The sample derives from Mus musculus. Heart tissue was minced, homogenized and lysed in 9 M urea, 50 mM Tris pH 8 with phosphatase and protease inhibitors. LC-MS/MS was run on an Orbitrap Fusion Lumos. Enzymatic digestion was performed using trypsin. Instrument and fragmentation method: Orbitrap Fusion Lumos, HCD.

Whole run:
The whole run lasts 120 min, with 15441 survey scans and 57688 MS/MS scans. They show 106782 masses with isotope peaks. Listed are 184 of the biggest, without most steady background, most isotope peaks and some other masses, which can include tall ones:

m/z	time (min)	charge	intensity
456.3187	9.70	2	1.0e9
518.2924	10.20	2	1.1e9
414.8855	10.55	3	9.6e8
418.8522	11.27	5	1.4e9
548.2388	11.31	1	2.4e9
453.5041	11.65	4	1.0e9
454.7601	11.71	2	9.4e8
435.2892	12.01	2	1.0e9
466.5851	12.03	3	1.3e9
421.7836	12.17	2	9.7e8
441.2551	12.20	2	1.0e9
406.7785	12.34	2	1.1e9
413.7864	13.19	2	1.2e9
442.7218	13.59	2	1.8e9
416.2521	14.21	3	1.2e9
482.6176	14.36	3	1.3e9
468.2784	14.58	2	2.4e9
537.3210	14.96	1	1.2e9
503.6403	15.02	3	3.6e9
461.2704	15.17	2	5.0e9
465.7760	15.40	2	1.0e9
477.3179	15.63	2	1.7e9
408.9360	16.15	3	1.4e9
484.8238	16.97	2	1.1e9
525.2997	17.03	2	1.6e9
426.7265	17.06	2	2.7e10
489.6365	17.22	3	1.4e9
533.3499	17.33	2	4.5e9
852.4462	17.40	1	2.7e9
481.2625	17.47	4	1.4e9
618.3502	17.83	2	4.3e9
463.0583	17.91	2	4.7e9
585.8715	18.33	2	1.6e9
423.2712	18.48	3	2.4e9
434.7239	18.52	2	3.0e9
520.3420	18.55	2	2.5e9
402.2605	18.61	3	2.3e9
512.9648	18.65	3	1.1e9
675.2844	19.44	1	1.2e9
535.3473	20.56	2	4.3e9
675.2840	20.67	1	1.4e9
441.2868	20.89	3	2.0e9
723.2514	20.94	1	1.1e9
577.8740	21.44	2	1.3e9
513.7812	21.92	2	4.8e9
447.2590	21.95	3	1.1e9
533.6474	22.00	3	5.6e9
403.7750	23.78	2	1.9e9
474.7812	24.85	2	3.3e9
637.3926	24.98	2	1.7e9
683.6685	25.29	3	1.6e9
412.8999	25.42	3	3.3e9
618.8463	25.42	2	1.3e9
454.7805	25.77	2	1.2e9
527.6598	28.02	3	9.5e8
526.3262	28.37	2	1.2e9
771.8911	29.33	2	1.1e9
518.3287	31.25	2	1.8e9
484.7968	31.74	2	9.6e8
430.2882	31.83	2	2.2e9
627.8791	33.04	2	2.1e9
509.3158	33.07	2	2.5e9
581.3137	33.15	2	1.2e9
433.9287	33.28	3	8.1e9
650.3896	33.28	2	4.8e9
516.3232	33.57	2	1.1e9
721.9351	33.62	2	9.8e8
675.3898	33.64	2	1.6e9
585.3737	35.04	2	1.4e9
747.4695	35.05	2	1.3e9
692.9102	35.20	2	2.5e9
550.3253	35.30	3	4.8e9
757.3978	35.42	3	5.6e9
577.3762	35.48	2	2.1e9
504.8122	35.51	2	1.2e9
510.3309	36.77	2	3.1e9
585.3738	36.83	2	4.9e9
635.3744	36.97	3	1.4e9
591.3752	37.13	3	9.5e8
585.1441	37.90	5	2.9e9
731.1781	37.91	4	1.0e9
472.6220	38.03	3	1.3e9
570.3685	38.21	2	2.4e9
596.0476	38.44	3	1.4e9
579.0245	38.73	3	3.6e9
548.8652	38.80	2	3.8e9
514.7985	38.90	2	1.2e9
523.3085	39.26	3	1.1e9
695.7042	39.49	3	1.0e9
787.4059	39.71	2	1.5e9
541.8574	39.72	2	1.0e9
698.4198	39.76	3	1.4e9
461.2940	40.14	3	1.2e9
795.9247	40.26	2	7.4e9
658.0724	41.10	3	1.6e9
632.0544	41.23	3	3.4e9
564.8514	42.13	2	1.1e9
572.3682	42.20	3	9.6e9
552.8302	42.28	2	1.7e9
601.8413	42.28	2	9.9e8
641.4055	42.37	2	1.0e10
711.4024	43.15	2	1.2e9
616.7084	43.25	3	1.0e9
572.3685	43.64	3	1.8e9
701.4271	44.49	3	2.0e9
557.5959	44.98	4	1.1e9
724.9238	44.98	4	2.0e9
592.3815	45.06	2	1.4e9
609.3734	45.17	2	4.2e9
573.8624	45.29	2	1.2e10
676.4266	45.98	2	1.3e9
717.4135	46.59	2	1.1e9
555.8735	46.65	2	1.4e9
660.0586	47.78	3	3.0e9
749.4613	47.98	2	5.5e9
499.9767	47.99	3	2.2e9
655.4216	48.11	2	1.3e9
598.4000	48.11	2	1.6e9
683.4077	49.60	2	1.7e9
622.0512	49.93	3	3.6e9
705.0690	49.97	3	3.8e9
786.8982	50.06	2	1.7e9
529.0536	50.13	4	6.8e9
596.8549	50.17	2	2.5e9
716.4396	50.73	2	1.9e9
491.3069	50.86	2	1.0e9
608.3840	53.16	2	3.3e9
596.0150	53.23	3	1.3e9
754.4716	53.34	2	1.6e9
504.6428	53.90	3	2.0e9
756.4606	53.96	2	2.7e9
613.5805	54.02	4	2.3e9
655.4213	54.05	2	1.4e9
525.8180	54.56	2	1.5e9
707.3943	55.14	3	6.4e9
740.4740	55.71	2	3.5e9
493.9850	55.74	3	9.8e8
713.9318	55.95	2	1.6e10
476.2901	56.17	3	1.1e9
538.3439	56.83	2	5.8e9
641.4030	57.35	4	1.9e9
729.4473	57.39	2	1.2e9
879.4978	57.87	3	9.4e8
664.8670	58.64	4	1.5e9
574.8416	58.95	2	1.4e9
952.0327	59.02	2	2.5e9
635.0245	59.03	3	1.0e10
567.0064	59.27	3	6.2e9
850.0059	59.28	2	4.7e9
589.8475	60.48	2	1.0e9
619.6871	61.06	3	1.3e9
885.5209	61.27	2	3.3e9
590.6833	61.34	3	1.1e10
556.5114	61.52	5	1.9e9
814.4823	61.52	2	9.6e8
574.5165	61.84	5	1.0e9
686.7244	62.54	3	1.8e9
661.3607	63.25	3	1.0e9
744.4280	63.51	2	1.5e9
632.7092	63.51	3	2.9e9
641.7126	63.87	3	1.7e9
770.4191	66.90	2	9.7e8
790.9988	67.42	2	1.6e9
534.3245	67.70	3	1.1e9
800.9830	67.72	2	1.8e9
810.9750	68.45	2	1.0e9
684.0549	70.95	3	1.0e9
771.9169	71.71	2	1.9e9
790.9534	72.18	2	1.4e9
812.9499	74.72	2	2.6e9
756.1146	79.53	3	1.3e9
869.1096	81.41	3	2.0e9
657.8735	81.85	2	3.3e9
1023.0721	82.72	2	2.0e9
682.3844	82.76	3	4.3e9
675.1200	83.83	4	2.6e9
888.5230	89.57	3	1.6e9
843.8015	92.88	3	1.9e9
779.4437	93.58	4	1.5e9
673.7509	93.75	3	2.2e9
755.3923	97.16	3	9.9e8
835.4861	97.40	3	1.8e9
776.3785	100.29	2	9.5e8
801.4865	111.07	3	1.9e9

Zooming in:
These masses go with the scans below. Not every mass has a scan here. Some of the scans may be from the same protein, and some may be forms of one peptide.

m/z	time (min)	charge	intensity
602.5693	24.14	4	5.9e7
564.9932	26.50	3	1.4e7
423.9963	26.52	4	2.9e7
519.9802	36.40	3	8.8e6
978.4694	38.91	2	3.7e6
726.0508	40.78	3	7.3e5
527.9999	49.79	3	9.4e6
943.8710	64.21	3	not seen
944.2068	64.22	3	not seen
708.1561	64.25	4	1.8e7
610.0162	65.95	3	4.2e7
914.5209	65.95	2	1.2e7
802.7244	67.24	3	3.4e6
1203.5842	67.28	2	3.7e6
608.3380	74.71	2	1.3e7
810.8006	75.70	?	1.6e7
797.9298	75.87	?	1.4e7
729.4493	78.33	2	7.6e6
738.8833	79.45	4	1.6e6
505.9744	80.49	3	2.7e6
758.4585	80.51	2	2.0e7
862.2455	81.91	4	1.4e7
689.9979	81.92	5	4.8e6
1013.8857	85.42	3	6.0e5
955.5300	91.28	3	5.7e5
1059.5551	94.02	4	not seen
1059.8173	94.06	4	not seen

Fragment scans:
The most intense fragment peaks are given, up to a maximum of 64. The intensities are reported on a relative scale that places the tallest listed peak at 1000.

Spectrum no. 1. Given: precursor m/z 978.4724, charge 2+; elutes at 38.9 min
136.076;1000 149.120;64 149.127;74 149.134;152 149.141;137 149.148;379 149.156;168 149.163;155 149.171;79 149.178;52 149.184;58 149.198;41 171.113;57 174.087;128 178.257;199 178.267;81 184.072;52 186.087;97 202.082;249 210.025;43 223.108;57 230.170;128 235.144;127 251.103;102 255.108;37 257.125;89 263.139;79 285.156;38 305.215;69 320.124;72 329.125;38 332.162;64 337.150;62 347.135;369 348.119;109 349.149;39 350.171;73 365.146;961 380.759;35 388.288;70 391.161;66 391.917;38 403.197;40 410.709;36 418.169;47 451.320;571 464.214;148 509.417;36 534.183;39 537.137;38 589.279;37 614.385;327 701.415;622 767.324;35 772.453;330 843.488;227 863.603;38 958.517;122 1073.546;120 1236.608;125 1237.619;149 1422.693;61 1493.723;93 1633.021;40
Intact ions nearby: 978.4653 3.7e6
Annotation:
451.32	y1 +K[TMTpro]
614.39	y2 +Y
701.42	y3 +S
772.45	y4 +A
843.49	y5 +A
958.52	y6 +D
1073.55	y7 +D
1236.61	y8 +Y
202.08	b2 +NS
365.15	b3 +Y
464.21	b4 +V
184.07	b2-H2O
347.14	b3-H2O
348.12	b3-NH3
174.09	a2
337.15	a3
171.11	internal VA
186.09	internal GQ
223.11	internal SY-CO
235.14	internal YV-CO
251.10	internal SY
257.13	internal AGQ
263.14	internal YV
332.16	internal SYV-H2O
349.15	internal GQY
350.17	internal SYV
136.08	imm Y
305.22	cleaved tag
1237.62	y8 iso1
Interpretation: NSYVAGQYDDAASYK[TMTpro] - 0.99

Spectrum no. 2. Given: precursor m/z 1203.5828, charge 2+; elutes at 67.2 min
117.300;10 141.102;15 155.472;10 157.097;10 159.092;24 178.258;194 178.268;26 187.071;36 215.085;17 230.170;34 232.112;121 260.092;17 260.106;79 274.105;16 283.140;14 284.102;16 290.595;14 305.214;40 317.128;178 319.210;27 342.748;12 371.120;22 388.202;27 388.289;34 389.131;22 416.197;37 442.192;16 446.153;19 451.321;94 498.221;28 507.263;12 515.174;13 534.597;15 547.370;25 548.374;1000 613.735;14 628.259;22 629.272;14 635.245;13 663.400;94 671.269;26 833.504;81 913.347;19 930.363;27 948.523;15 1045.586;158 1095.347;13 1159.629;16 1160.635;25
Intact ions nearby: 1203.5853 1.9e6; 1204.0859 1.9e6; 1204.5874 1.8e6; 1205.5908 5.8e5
Annotation:
451.32	y1 +K[TMTpro]
548.37	y2 +P
663.40	y3 +D
833.50	y5 +GI
1045.59	y7 +PD
1159.63	y8 +N
260.11	b2 +C[Carbamidomethyl]V
317.13	b3 +G
416.20	b4 +V
930.36	b10-H2O
232.11	a2
388.20	a4
157.10	internal VG
187.07	internal GE
274.11	internal GES
389.13	internal GESD
498.22	internal PDGID
159.09	imm W
305.21	cleaved tag
Interpretation: C[Carbamidomethyl]VGVGESDGSIWNPDGIDPK[TMTpro] - 0.99

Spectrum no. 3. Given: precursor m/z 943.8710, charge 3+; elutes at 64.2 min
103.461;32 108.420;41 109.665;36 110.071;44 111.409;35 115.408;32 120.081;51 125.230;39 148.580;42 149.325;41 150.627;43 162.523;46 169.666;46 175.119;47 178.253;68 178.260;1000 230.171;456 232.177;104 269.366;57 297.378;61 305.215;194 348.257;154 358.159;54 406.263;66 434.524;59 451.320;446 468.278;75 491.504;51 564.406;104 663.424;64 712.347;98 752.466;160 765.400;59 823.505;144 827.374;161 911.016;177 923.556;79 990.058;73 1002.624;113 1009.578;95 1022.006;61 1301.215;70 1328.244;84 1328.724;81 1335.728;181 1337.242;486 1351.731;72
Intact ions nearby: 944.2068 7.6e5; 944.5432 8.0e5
Annotation:
451.32	y1 +K[TMTpro]
564.41	y2 +L
752.47	y4 +GM
823.51	y5 +A
1009.58	y6 +W
468.28	b1 +[TMTpro]-Y
712.35	b3 +ED
827.37	b4 +D
911.02	b7++ +K[TMTpro]K[TMTpro]E
305.22	cleaved tag
Interpretation: [TMTpro]-YEDDK[TMTpro]K[TMTpro]EWAGMLK[TMTpro] - 0.99

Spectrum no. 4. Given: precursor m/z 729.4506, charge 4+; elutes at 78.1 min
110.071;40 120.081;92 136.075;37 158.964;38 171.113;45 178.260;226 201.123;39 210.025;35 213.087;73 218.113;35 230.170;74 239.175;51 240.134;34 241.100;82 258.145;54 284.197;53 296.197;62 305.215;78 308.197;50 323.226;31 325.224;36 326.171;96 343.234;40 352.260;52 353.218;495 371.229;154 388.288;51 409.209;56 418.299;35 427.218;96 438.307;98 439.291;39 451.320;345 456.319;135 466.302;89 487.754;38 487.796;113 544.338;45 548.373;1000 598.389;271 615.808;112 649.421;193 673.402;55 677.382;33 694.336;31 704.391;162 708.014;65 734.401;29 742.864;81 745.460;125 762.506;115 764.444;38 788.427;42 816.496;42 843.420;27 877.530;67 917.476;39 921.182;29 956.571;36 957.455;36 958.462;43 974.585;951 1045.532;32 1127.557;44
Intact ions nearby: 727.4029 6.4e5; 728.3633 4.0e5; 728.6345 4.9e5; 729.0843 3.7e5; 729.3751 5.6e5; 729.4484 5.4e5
Annotation: no assignments
Interpretation: unidentified

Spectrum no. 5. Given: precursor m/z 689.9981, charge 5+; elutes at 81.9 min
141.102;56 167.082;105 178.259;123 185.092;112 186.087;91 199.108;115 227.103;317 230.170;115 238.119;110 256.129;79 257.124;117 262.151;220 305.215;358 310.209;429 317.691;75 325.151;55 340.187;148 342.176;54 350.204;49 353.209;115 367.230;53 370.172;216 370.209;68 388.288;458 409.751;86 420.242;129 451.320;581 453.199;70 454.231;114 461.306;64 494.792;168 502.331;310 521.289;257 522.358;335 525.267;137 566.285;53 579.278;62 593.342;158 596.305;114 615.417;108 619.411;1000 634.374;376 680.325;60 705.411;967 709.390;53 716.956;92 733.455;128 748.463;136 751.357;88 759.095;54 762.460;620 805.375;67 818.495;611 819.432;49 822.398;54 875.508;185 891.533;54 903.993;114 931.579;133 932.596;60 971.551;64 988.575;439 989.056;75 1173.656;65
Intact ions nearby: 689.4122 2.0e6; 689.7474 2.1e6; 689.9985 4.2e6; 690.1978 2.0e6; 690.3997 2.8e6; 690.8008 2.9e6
Annotation:
451.32	y1 +K[TMTpro]
522.36	y2 +A
619.41	y3 +P
310.21	y3++
733.46	y4 +N
367.23	y4++
988.58	y7 +PSA
494.79	y7++
420.24	b1 +[TMTpro]-D
521.29	b2 +T
634.37	b3 +I
705.41	b4 +A
818.50	b5 +L
931.58	b6 +L
762.46	b8++ +C[Carbamidomethyl]K[TMTpro]
875.51	b10++ +PE
971.55	y7-NH3
167.08	internal PS-H2O
185.09	internal PS
186.09	internal NA
199.11	internal PE-CO
227.10	internal PE
238.12	internal PSA-H2O
256.13	internal PSA
257.12	internal NAA
340.19	internal PEL
370.17	internal PSAN
370.21	internal LNAA
453.20	internal PEPE
454.23	internal PELN
525.27	internal PELNA
566.29	internal PEPEL
593.34	internal C[Carbamidomethyl]K[TMTpro]
596.31	internal PELNAA
680.33	internal PEPELN
819.43	internal C[Carbamidomethyl]K[TMTpro]PE
305.22	cleaved tag
Interpretation: [TMTpro]-DTIALLC[Carbamidomethyl]K[TMTpro]PEPELNAAIPSANPAK[TMTpro] - 0.99

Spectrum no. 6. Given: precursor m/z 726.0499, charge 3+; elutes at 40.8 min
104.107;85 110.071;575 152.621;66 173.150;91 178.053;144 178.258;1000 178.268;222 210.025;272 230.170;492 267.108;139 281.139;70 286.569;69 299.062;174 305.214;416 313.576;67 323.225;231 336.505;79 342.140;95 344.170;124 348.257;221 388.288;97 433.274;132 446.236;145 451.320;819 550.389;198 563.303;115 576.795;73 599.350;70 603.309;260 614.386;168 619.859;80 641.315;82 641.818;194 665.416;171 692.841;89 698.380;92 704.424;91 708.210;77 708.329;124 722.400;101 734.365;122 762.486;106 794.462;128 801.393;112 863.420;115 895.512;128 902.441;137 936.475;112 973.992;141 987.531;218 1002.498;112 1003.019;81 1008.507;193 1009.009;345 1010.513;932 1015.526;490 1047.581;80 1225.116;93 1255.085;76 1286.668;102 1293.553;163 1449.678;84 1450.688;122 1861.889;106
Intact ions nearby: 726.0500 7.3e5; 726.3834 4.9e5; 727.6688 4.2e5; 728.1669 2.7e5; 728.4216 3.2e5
Annotation:
451.32	y1 +K[TMTpro]
614.39	y2 +Y
433.27	b1 +[TMTpro]-Q
734.37	b4 +EGD
603.31	b8++
1449.68	b10 +ED
863.42	b12++ +LY
305.21	cleaved tag
1450.69	b10 iso1
Interpretation: [TMTpro]-QEGDRLSDEDLYK[TMTpro] - 0.85; else another sequence or form - 0.15

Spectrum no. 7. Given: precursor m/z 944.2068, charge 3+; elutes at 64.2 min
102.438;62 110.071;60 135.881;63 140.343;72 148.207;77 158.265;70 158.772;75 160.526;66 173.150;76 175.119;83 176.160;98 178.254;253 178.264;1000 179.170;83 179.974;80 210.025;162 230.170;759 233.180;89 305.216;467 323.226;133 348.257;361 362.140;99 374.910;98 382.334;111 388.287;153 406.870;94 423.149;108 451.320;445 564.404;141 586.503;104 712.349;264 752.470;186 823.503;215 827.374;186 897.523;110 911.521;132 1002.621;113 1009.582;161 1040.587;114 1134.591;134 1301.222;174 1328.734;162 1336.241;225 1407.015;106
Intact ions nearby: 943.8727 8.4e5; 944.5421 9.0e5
Annotation:
451.32	y1 +K[TMTpro]
564.40	y2 +L
752.47	y4 +GM
823.50	y5 +A
1009.58	y6 +W
712.35	b3 +[TMTpro]-YED
827.37	b4 +D
305.22	cleaved tag
Interpretation: [TMTpro]-YEDDK[TMTpro]K[TMTpro]EWAGMLK[TMTpro] at M+1 - 0.99

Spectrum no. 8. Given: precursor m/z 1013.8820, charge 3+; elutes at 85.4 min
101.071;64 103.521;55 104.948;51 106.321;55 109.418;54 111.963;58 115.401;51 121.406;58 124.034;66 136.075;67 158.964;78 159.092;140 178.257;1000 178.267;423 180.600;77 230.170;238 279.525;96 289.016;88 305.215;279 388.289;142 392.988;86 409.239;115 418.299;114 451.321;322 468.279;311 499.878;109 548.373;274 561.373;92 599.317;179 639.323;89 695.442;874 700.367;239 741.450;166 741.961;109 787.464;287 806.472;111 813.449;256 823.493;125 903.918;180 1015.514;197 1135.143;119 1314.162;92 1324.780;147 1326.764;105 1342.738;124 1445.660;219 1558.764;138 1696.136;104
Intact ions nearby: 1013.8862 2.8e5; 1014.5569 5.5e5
Annotation:
451.32	y1 +K[TMTpro]
695.44	y3 +PF
823.49	y4 +Q
741.45	y7++ +PEK[TMTpro]
468.28	b1 +[TMTpro]-Y
599.32	b2 +M
700.37	b3 +T
813.45	b4 +I
1015.51	b6 +SD
1445.66	b9 +EWD
1558.76	b10 +I
806.47	y4-NH3
787.46	internal PEK[TMTpro]Q
101.07	imm Q
136.08	imm Y
159.09	imm W
305.22	cleaved tag
Interpretation: [TMTpro]-YMTISDEWDIPEK[TMTpro]QPFK[TMTpro] - 0.99

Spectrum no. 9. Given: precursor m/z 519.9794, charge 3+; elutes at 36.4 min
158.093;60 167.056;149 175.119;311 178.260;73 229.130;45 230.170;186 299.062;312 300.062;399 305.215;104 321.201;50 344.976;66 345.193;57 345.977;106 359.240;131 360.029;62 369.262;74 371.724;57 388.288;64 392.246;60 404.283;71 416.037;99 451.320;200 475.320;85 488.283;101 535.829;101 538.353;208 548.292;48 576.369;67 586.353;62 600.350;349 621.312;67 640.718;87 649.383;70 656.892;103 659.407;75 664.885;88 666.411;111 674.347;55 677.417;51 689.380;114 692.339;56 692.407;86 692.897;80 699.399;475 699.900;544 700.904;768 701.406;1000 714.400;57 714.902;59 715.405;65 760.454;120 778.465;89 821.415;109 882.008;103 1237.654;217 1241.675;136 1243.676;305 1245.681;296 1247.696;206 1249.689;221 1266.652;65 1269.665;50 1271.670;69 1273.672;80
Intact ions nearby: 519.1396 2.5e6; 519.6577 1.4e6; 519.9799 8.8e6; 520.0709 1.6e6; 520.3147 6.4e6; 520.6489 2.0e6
Annotation:
175.12	y1 +R
359.24	y3 +IA
488.28	y4 +E
674.35	y6 +GE
821.42	y7 +F
369.26	b1++ +[TMTpro]-K[TMTpro]
535.83	b4++ +FGE
600.35	b5++ +E
656.89	b6++ +I
692.41	b7++ +A
158.09	y1-NH3
229.13	y2-NH3
305.22	cleaved tag
Interpretation: [TMTpro]-K[TMTpro]FGEEIAR - 0.99

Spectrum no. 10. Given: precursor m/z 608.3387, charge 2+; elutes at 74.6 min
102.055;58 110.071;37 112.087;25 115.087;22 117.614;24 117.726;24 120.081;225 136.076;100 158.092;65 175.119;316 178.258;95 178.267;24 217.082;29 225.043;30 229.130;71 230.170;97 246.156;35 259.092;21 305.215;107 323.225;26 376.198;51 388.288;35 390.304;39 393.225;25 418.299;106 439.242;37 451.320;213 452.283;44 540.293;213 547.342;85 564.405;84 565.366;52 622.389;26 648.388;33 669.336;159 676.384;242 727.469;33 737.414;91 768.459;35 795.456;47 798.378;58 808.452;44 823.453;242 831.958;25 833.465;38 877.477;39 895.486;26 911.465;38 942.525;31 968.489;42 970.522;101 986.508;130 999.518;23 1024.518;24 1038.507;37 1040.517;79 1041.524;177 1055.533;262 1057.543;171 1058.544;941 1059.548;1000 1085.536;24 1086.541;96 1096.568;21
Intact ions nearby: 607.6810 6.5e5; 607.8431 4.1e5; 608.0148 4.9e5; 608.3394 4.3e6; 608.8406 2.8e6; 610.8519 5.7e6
Annotation:
175.12	y1 +R
246.16	y2 +A
393.23	y3 +F
540.29	y4 +F
669.34	y5 +E
798.38	y6 +E
418.30	b1 +[TMTpro]-L
547.34	b2 +E
676.38	b3 +E
823.45	b4 +F
970.52	b5 +F
158.09	y1-NH3
229.13	y2-NH3
376.20	y3-NH3
390.30	a1
648.39	a3
795.46	a4
942.53	a5
102.06	imm E
112.09	imm R-NH3
120.08	imm F
305.22	cleaved tag
Interpretation: [TMTpro]-LEEFFAR - 0.99

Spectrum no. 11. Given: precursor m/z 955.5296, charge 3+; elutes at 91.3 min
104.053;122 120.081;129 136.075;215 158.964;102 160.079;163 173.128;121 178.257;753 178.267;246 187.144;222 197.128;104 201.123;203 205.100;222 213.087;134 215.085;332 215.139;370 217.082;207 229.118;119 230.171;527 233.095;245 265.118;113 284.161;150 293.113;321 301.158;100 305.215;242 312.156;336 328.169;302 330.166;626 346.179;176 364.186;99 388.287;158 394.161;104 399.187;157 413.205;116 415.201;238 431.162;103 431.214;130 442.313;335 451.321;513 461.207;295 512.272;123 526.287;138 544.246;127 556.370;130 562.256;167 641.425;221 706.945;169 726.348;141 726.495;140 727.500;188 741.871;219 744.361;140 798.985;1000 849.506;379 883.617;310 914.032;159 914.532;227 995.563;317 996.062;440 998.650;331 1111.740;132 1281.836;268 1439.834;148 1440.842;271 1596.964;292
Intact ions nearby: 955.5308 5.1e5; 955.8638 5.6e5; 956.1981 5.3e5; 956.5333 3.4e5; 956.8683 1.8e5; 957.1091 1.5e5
Annotation:
451.32	y1 +K[TMTpro]
883.62	y2 +K[TMTpro]
442.31	y2++
998.65	y3 +D
1111.74	y4 +L
556.37	y4++
1281.84	y6 +GL
641.43	y6++
706.95	y7++ +M
1596.96	y9 +PS
798.99	y9++
849.51	y10++ +T
914.03	y11++ +E
995.56	y12++ +Y
233.10	b2 +MT
346.18	b3 +L
461.21	b4 +D
562.26	b5 +T
215.09	b2-H2O
328.17	b3-H2O
544.25	b5-H2O
744.36	b7-H2O
205.10	a2
173.13	internal LS-CO
187.14	internal TL-CO
197.13	internal TL-H2O
201.12	internal LS
215.14	internal TL
217.08	internal DT
229.12	internal LD
265.12	internal YE-CO
293.11	internal YE
312.16	internal TLD-H2O
330.17	internal TLD
364.19	internal SIY
394.16	internal YET
431.21	internal TLDT
104.05	imm M
136.08	imm Y
305.22	cleaved tag
914.53	y11++ iso1
996.06	y12++ iso1
Interpretation: MTLDTLSIYETPSMGLLDK[TMTpro]K[TMTpro] - 0.99

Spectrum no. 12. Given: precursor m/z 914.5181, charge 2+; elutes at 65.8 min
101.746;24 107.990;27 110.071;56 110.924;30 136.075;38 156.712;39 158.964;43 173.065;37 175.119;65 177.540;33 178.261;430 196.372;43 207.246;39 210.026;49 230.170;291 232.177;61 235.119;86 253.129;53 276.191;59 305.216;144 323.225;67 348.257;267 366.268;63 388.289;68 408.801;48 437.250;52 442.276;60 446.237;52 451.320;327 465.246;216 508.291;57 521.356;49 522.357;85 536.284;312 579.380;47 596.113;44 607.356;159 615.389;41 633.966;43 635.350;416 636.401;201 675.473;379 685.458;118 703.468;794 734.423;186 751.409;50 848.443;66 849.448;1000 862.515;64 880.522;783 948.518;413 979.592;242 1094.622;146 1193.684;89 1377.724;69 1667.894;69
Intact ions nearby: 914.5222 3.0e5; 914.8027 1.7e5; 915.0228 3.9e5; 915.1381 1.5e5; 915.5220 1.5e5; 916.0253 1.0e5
Annotation:
451.32	y1 +K[TMTpro]
522.36	y2 +A
579.38	y3 +G
636.40	y4 +G
880.52	y6 +PF
979.59	y7 +V
1094.62	y8 +D
1193.68	y9 +V
465.25	b1 +[TMTpro]-C[Carbamidomethyl]
536.28	b2 +A
635.35	b3 +V
734.42	b4 +V
849.45	b5 +D
948.52	b6 +V
1377.72	b11
437.25	a1
508.29	a2
607.36	a3
305.22	cleaved tag
Interpretation: [TMTpro]-C[Carbamidomethyl]AVVDVPFGGAK[TMTpro] - 0.99

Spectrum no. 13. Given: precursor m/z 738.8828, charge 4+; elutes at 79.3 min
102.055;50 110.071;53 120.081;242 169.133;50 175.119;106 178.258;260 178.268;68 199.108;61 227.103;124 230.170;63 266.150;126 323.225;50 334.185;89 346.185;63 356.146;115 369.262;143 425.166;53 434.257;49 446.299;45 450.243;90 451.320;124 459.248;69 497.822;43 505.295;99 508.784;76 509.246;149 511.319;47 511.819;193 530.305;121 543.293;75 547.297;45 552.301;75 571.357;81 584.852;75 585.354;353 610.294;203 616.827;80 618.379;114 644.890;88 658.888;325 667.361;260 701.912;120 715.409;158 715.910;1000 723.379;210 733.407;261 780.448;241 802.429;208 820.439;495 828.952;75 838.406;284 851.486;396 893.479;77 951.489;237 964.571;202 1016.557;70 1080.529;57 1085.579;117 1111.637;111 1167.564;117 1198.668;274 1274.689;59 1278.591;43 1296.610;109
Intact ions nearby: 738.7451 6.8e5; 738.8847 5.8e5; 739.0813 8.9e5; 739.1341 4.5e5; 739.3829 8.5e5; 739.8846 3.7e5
Annotation:
175.12	y1 +R
346.19	y3 +GN
509.25	y4 +Y
610.29	y5 +T
723.38	y6 +L
838.41	y7 +D
951.49	y8 +L
1080.53	y9 +E
1167.56	y10 +S
1296.61	y11 +E
369.26	b1++ +[TMTpro]-K[TMTpro]
446.30	b3++ +PG
511.82	b4++ +M
585.35	b5++ +F
658.89	b6++ +F
715.91	b7++ +N
828.95	b9++ +PE
893.48	b10++ +E
1278.59	y11-H2O
820.44	b9-NH3++
199.11	internal PE-CO
227.10	internal PE
356.15	internal PEE
102.06	imm E
120.08	imm F
Interpretation: [TMTpro]-K[TMTpro]PGMFFNPEESELDLTYGNR - 0.99
Looks chimeric with: [TMTpro]-EAIDSPVSFLALHNQIR, 3+, precursor 738.75. Ions: b2 505.30, y4 530.31, b3 618.38, y5 667.36, b4 733.41, y6 780.45, y7 851.49, y8 964.57, b7 1016.56, y9 1111.64, y10 1198.67

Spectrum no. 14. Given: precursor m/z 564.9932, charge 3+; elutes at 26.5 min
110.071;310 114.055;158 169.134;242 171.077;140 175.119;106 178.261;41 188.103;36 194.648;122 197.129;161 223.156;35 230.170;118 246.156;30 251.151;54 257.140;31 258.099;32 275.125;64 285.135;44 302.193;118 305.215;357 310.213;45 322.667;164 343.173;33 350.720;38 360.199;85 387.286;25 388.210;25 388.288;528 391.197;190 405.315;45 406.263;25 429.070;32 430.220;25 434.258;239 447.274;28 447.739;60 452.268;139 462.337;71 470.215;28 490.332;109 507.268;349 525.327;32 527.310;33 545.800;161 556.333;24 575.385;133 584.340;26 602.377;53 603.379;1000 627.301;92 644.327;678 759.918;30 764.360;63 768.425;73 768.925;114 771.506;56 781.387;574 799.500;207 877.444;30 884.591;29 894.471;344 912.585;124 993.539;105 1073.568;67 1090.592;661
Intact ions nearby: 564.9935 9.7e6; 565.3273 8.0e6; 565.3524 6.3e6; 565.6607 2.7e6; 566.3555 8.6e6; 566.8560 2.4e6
Annotation:
175.12	y1 +R
246.16	y2 +A
360.20	y3 +N
507.27	y4 +F
644.33	y5 +H
322.67	y5++
781.39	y6 +H
391.20	y6++
894.47	y7 +L
447.74	y7++
993.54	y8 +V
1090.59	y9 +P
545.80	y9++
527.31	y11+++ +GK[TMTpro]
114.06	b1 +[Acetyl]-A
171.08	b2 +G
603.38	b3 +K[TMTpro]
302.19	b3++
350.72	b4++ +P
799.50	b5 +V
912.59	b6 +L
525.33	b7++ +H
343.17	y3-NH3
627.30	y5-NH3
764.36	y6-NH3
877.44	y7-NH3
1073.57	y9-NH3
575.39	a3
771.51	a5
884.59	a6
169.13	internal PV-CO
197.13	internal PV
223.16	internal LH-CO
251.15	internal LH
257.14	internal HF-CO
275.13	internal HH
285.14	internal HF
310.21	internal PVL
388.21	internal LHH
447.27	internal PVLH
462.34	internal GK[TMTpro]-CO
470.22	internal HFNA
490.33	internal GK[TMTpro]
110.07	imm H
305.22	cleaved tag
Interpretation: [Acetyl]-AGK[TMTpro]PVLHHFNAR - 0.99

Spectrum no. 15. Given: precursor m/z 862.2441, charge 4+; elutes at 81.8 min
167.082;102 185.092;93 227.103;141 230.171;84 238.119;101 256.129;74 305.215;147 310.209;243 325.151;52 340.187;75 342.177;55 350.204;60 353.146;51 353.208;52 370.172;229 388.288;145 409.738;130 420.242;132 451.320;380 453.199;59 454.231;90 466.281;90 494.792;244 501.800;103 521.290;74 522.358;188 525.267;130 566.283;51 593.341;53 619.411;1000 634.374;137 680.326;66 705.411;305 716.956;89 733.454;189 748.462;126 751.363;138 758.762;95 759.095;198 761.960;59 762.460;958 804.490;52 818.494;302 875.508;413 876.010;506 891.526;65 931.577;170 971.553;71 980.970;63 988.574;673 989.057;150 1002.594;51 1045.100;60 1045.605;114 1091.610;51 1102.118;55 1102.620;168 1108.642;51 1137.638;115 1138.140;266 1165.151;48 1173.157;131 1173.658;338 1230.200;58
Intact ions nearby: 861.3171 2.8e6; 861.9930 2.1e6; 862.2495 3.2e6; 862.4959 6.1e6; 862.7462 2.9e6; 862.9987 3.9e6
Same neutral mass as scan 5, in a different charge state and at about the same time. The peaks in common include scan 5's b10++, y1, y2, y3, y3++, y4, y7 and y7++.
Annotation:
451.32	y1 +K[TMTpro]
522.36	y2 +A
619.41	y3 +P
310.21	y3++
733.45	y4 +N
804.49	y5 +A
891.53	y6 +S
988.57	y7 +P
494.79	y7++
420.24	b1 +[TMTpro]-D
521.29	b2 +T
634.37	b3 +I
705.41	b4 +A
818.49	b5 +L
931.58	b6 +L
1091.61	b7 +C[Carbamidomethyl]
762.46	b8++ +K[TMTpro]
875.51	b10++ +PE
1045.10	b13++ +PEL
1102.12	b14++ +N
1137.64	b15++ +A
1173.16	b16++ +A
971.55	y7-NH3
167.08	internal PS-H2O
185.09	internal PS
227.10	internal PE
238.12	internal PSA-H2O
256.13	internal PSA
340.19	internal PEL
370.17	internal PSAN
453.20	internal PEPE
454.23	internal PELN
525.27	internal PELNA
566.28	internal PEPEL
593.34	internal C[Carbamidomethyl]K[TMTpro]
680.33	internal PEPELN
305.22	cleaved tag
876.01	b10++ iso1
1045.61	b13++ iso1
1138.14	b15++ iso1
1173.66	b16++ iso1
Interpretation: [TMTpro]-DTIALLC[Carbamidomethyl]K[TMTpro]PEPELNAAIPSANPAK[TMTpro] - 0.99

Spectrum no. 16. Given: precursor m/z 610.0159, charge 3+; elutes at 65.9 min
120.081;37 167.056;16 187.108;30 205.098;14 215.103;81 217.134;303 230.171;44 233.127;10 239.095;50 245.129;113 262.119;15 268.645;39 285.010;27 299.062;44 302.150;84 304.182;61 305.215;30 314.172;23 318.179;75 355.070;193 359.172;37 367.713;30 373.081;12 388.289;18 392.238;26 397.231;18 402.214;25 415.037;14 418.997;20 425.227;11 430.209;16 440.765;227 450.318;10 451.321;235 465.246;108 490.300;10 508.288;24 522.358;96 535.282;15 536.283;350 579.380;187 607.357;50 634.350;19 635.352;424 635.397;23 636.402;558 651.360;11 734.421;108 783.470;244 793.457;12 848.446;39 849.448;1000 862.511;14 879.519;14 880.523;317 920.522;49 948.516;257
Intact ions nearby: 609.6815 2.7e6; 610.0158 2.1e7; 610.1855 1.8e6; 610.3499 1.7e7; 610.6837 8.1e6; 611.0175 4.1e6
The same neutral mass as scan 12, in a different charge state and at about the same time. Shared peaks include scan 12's b4, b5, b6, y1, y2, y3, y4 and y6.
Annotation:
451.32	y1 +K[TMTpro]
522.36	y2 +A
579.38	y3 +G
636.40	y4 +G
783.47	y5 +F
392.24	y5++
880.52	y6 +P
440.77	y6++
490.30	y7++ +V
465.25	b1 +[TMTpro]-C[Carbamidomethyl]
536.28	b2 +A
635.35	b3 +V
734.42	b4 +V
849.45	b5 +D
948.52	b6 +V
508.29	a2
607.36	a3
920.52	a6
187.11	internal VD-CO
205.10	internal FG
215.10	internal VD
217.13	internal PF-CO
245.13	internal PF
262.12	internal FGG
302.15	internal PFG
314.17	internal VVD
359.17	internal PFGG
430.21	internal PFGGA
120.08	imm F
305.22	cleaved tag
Interpretation: [TMTpro]-C[Carbamidomethyl]AVVDVPFGGAK[TMTpro] - 0.99

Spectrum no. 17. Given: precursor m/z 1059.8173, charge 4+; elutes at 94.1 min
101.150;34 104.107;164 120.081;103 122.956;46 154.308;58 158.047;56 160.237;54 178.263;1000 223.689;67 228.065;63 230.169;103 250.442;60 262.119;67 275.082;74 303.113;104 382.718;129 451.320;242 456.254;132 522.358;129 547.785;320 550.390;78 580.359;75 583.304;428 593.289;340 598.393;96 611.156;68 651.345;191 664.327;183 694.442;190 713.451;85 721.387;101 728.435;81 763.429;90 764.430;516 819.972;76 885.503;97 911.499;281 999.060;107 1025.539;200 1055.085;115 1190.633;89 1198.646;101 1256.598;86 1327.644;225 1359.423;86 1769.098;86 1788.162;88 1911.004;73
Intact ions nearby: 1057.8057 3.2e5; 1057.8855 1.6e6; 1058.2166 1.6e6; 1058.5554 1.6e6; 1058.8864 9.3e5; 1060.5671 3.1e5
Annotation:
451.32	y1 +K[TMTpro]
522.36	y2 +A
694.44	y4 +TA
713.45	y8++
885.50	y11++ +DND
999.06	y13++ +NL
1198.65	y17++
651.35	b3 +[TMTpro]-SC[Carbamidomethyl]V
764.43	b4 +L
911.50	b5 +F
1025.54	b6 +N
1256.60	b8 +C[Carbamidomethyl]A
1327.64	b9 +A
303.11	internal C[Carbamidomethyl]AA
120.08	imm F
Interpretation: [TMTpro]-SC[Carbamidomethyl]VLFNC[Carbamidomethyl]AALASQIAAEQNLDNDEGLK[TMTpro]TAAK[TMTpro] at M+1 - 0.90

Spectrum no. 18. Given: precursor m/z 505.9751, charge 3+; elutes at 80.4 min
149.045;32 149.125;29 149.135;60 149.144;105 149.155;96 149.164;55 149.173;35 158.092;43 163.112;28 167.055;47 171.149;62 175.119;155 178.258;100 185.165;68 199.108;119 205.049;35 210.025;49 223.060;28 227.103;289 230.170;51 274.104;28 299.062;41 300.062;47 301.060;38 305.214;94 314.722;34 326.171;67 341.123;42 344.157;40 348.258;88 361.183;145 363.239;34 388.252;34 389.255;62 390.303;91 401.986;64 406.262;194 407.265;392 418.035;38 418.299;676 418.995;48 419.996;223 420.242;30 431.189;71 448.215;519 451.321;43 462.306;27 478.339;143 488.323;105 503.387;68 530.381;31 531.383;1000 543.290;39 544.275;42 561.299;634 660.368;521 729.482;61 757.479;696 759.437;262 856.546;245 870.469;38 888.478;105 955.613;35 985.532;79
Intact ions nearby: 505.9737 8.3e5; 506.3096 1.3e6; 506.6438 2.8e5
Annotation:
175.12	y1 +R
361.18	y3 +GE
448.22	y4 +S
561.30	y5 +L
660.37	y6 +V
759.44	y7 +V
888.48	y8 +E
985.53	y9 +P
418.30	b1 +[TMTpro]-L
531.38	b2 +I
757.48	b4 +PE
856.55	b5 +V
955.61	b6 +V
158.09	y1-NH3
344.16	y3-NH3
431.19	y4-NH3
543.29	y5-H2O
544.28	y5-NH3
870.47	y8-H2O
390.30	a1
503.39	a2
729.48	a4
199.11	internal PE-CO
227.10	internal PE
274.10	internal SGE
326.17	internal PEV
305.21	cleaved tag
Interpretation: [TMTpro]-LIPEVVLSGER - 0.99

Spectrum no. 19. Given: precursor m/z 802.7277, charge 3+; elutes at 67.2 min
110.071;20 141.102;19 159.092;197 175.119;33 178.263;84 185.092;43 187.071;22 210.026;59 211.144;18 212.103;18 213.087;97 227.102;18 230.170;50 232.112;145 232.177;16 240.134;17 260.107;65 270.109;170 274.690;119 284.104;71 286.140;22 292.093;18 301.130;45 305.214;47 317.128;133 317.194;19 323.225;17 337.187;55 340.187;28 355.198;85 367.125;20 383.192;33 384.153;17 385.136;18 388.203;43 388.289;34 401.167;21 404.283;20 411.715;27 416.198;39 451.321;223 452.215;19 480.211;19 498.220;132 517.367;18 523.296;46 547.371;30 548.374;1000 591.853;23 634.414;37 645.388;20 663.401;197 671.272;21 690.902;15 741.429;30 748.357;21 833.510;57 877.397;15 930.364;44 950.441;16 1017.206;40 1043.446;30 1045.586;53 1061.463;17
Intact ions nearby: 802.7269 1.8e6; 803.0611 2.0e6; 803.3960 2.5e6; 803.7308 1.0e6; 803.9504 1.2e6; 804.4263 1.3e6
The same neutral mass as scan 2, at another charge and at about the same time. Recurring here: that scan's b2, b3, b4, y1, y2, y3, y5 and y7.
Annotation:
451.32	y1 +K[TMTpro]
548.37	y2 +P
274.69	y2++
663.40	y3 +D
833.51	y5 +GI
1045.59	y7 +PD
523.30	y7++
260.11	b2 +C[Carbamidomethyl]V
317.13	b3 +G
416.20	b4 +V
1061.46	b11
645.39	y3-H2O
930.36	b10-H2O
1043.45	b11-H2O
232.11	a2
388.20	a4
185.09	internal PD-CO
187.07	internal GE
212.10	internal NP
213.09	internal PD
270.11	internal PDG
286.14	internal VGE
301.13	internal WN
383.19	internal PDGI
384.15	internal NPDG
401.17	internal DGID
498.22	internal PDGID
159.09	imm W
305.21	cleaved tag
Interpretation: C[Carbamidomethyl]VGVGESDGSIWNPDGIDPK[TMTpro] - 0.90

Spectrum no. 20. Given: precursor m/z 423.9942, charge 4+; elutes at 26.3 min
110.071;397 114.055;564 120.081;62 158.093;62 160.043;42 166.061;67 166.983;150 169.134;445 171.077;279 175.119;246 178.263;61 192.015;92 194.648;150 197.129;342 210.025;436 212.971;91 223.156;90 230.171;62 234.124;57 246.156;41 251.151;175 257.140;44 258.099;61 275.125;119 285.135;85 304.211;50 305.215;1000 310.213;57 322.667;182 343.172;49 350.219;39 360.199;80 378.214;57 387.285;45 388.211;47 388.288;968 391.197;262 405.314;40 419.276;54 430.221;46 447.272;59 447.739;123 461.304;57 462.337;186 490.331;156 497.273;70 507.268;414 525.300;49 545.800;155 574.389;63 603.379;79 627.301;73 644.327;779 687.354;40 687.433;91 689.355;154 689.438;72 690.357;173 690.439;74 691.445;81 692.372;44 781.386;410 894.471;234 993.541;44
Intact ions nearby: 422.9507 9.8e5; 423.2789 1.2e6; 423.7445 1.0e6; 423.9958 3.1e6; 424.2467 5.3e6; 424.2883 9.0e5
Same neutral mass as scan 14, in a different charge state and at about the same time. The peaks in common include that scan's y5, y5++, y6, y6++, y7, y7++, y8 and y9++.
Annotation:
175.12	y1 +R
246.16	y2 +A
360.20	y3 +N
507.27	y4 +F
644.33	y5 +H
322.67	y5++
781.39	y6 +H
391.20	y6++
894.47	y7 +L
447.74	y7++
993.54	y8 +V
497.27	y8++
545.80	y9++ +P
114.06	b1 +[Acetyl]-A
171.08	b2 +G
603.38	b3 +K[TMTpro]
158.09	y1-NH3
343.17	y3-NH3
627.30	y5-NH3
169.13	internal PV-CO
197.13	internal PV
223.16	internal LH-CO
251.15	internal LH
257.14	internal HF-CO
275.13	internal HH
285.14	internal HF
310.21	internal PVL
350.22	internal VLH
388.21	internal LHH
447.27	internal PVLH
462.34	internal GK[TMTpro]-CO
490.33	internal GK[TMTpro]
110.07	imm H
120.08	imm F
305.22	cleaved tag
Interpretation: [Acetyl]-AGK[TMTpro]PVLHHFNAR - 0.90

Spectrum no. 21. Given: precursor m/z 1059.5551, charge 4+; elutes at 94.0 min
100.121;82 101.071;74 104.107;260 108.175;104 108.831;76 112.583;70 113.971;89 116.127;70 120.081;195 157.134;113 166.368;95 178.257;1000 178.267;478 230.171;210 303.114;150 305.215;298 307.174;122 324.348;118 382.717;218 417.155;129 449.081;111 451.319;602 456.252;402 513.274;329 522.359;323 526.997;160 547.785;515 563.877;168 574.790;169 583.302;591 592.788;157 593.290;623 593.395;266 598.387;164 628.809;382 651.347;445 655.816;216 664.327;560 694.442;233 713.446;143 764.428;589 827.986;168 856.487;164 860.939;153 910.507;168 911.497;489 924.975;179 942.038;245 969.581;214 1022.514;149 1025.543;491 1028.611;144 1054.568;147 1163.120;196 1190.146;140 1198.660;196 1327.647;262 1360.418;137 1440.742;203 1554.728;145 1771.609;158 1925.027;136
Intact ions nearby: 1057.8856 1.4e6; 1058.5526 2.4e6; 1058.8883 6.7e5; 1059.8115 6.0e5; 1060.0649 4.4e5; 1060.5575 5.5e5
Annotation:
451.32	y1 +K[TMTpro]
522.36	y2 +A
593.40	y3 +A
694.44	y4 +T
563.88	y5++ +K[TMTpro]
713.45	y8++ +EGL
827.99	y10++ +ND
942.04	y12++ +LD
1163.12	y16++
1198.66	y17++ +A
651.35	b3 +[TMTpro]-SC[Carbamidomethyl]V
764.43	b4 +L
911.50	b5 +F
1025.54	b6 +N
1327.65	b9 +C[Carbamidomethyl]AA
1440.74	b10 +L
1054.57	y14-NH3++
1190.15	y17-NH3++
303.11	internal C[Carbamidomethyl]AA
417.16	internal NC[Carbamidomethyl]AA
101.07	imm Q
120.08	imm F
305.22	cleaved tag
Interpretation: [TMTpro]-SC[Carbamidomethyl]VLFNC[Carbamidomethyl]AALASQIAAEQNLDNDEGLK[TMTpro]TAAK[TMTpro] - 0.90

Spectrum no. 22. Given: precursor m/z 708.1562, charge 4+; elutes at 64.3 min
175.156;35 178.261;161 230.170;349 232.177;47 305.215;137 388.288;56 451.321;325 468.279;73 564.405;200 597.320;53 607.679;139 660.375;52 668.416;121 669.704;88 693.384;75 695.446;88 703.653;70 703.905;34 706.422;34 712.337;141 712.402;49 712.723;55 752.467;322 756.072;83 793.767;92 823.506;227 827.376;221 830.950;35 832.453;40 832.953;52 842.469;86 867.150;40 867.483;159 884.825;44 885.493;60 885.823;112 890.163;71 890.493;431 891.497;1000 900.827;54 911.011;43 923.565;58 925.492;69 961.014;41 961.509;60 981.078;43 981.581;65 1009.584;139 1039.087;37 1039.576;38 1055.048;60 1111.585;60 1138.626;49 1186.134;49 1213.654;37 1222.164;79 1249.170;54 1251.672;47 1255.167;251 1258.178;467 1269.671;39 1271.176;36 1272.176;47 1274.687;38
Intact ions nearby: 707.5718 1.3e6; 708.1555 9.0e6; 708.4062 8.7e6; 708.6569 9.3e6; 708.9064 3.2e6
Same neutral mass as scan 3, in a different charge state and at about the same time. The peaks in common include that scan's b1, b4, b7++, y1, y2, y4, y5 and y6.
Annotation:
451.32	y1 +K[TMTpro]
564.41	y2 +L
695.45	y3 +M
752.47	y4 +G
823.51	y5 +A
1009.58	y6 +W
1138.63	y7 +E
668.42	y9+++ +K[TMTpro]K[TMTpro]
468.28	b1 +[TMTpro]-Y
597.32	b2 +E
827.38	b4 +DD
911.01	b7++ +K[TMTpro]K[TMTpro]E
607.68	b7+++
669.70	b8+++ +W
1039.58	b9++ +A
693.38	b9+++
756.07	b11+++ +GM
793.77	b12+++ +L
703.65	prec-H2O++++
703.91	prec-NH3++++
305.22	cleaved tag
Interpretation: [TMTpro]-YEDDK[TMTpro]K[TMTpro]EWAGMLK[TMTpro] - 0.99

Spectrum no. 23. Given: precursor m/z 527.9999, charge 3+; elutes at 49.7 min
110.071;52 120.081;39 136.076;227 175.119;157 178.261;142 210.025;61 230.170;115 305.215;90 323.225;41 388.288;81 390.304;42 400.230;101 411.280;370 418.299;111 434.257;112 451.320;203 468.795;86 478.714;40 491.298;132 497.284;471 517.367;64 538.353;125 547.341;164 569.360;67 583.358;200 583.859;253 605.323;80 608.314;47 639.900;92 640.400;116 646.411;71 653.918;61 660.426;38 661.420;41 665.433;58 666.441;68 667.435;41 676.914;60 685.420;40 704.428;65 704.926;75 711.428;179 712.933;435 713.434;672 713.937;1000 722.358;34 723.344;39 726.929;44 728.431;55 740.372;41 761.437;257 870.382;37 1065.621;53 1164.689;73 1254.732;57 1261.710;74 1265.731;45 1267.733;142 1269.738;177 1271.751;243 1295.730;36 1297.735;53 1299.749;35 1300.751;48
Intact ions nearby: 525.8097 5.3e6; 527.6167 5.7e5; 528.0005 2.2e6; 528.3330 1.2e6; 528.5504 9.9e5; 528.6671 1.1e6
Annotation:
175.12	y1 +R
411.28	y4++ +LK[TMTpro]T
468.80	y5++ +D
1065.62	y6 +E
1164.69	y7 +V
418.30	b1 +[TMTpro]-L
517.37	b2 +V
646.41	b3 +E
761.44	b4 +D
653.92	b6++ +LK[TMTpro]
390.30	a1
305.22	cleaved tag
Interpretation: [TMTpro]-LVEDLK[TMTpro]TR - 0.95

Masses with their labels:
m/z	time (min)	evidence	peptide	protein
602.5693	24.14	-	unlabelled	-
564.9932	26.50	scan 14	[Acetyl]-AGK[TMTpro]PVLHHFNAR	a variant or close relative of Gsta1
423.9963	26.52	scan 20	[Acetyl]-AGK[TMTpro]PVLHHFNAR	a variant or close relative of Gsta1
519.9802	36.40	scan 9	[TMTpro]-K[TMTpro]FGEEIAR	Pdcd6ip
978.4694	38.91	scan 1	NSYVAGQYDDAASYK[TMTpro]	G6pdx
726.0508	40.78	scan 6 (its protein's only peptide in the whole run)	[TMTpro]-QEGDRLSDEDLYK[TMTpro]	Dock7 (rests on one peptide)
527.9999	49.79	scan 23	[TMTpro]-LVEDLK[TMTpro]TR	Glud1 (or a close relative)
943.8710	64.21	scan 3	[TMTpro]-YEDDK[TMTpro]K[TMTpro]EWAGMLK[TMTpro]	Klhl41
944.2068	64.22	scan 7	[TMTpro]-YEDDK[TMTpro]K[TMTpro]EWAGMLK[TMTpro] at M+1	Klhl41
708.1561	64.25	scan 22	[TMTpro]-YEDDK[TMTpro]K[TMTpro]EWAGMLK[TMTpro]	Klhl41
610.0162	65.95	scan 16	[TMTpro]-C[Carbamidomethyl]AVVDVPFGGAK[TMTpro]	Glud1
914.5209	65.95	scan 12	[TMTpro]-C[Carbamidomethyl]AVVDVPFGGAK[TMTpro]	Glud1
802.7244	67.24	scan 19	C[Carbamidomethyl]VGVGESDGSIWNPDGIDPK[TMTpro]	Glud1
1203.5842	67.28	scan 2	C[Carbamidomethyl]VGVGESDGSIWNPDGIDPK[TMTpro]	Glud1
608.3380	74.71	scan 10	[TMTpro]-LEEFFAR	G6pdx
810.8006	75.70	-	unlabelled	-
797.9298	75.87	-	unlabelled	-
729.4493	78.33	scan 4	unlabelled	-
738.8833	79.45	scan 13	[TMTpro]-K[TMTpro]PGMFFNPEESELDLTYGNR	G6pdx
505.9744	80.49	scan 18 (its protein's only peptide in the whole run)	[TMTpro]-LIPEVVLSGER	Itga7 (rests on one peptide)
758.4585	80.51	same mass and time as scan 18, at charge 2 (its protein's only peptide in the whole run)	[TMTpro]-LIPEVVLSGER	Itga7 (rests on one peptide)
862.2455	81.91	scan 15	[TMTpro]-DTIALLC[Carbamidomethyl]K[TMTpro]PEPELNAAIPSANPAK[TMTpro]	Pdcd6ip
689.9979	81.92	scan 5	[TMTpro]-DTIALLC[Carbamidomethyl]K[TMTpro]PEPELNAAIPSANPAK[TMTpro]	Pdcd6ip
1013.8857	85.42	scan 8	[TMTpro]-YMTISDEWDIPEK[TMTpro]QPFK[TMTpro]	Eif3b
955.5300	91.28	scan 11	MTLDTLSIYETPSMGLLDK[TMTpro]K[TMTpro]	Eif3b
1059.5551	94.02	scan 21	[TMTpro]-SC[Carbamidomethyl]VLFNC[Carbamidomethyl]AALASQIAAEQNLDNDEGLK[TMTpro]TAAK[TMTpro]	Pdcd6ip
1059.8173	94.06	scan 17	[TMTpro]-SC[Carbamidomethyl]VLFNC[Carbamidomethyl]AALASQIAAEQNLDNDEGLK[TMTpro]TAAK[TMTpro] at M+1	Pdcd6ip

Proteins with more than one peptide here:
- Scans 1, 10 and 13: 3 peptides of Glucose-6-phosphate 1-dehydrogenase X (G6pdx, Q00612). These scans cover residues 98-119 and 408-427 of its 515 residues.
- Scans 2, 12, 16, 19 and 23: 3 peptides of Glutamate dehydrogenase 1, mitochondrial (Glud1, P26443). These scans cover residues 85-92, 172-183 and 327-346 of its 558 residues. 1 of the peptides could also come from a close relative.
- Scans 5, 9, 15, 17 and 21: 3 peptides of Programmed cell death 6-interacting protein (Pdcd6ip, Q9WU78). These scans cover residues 121-151, 269-276 and 518-541 of its 869 residues.
- Scans 8 and 11: 2 peptides of Eukaryotic translation initiation factor 3 subunit B (Eif3b, Q8JZQ9). These scans cover residues 261-277 and 430-449 of its 803 residues.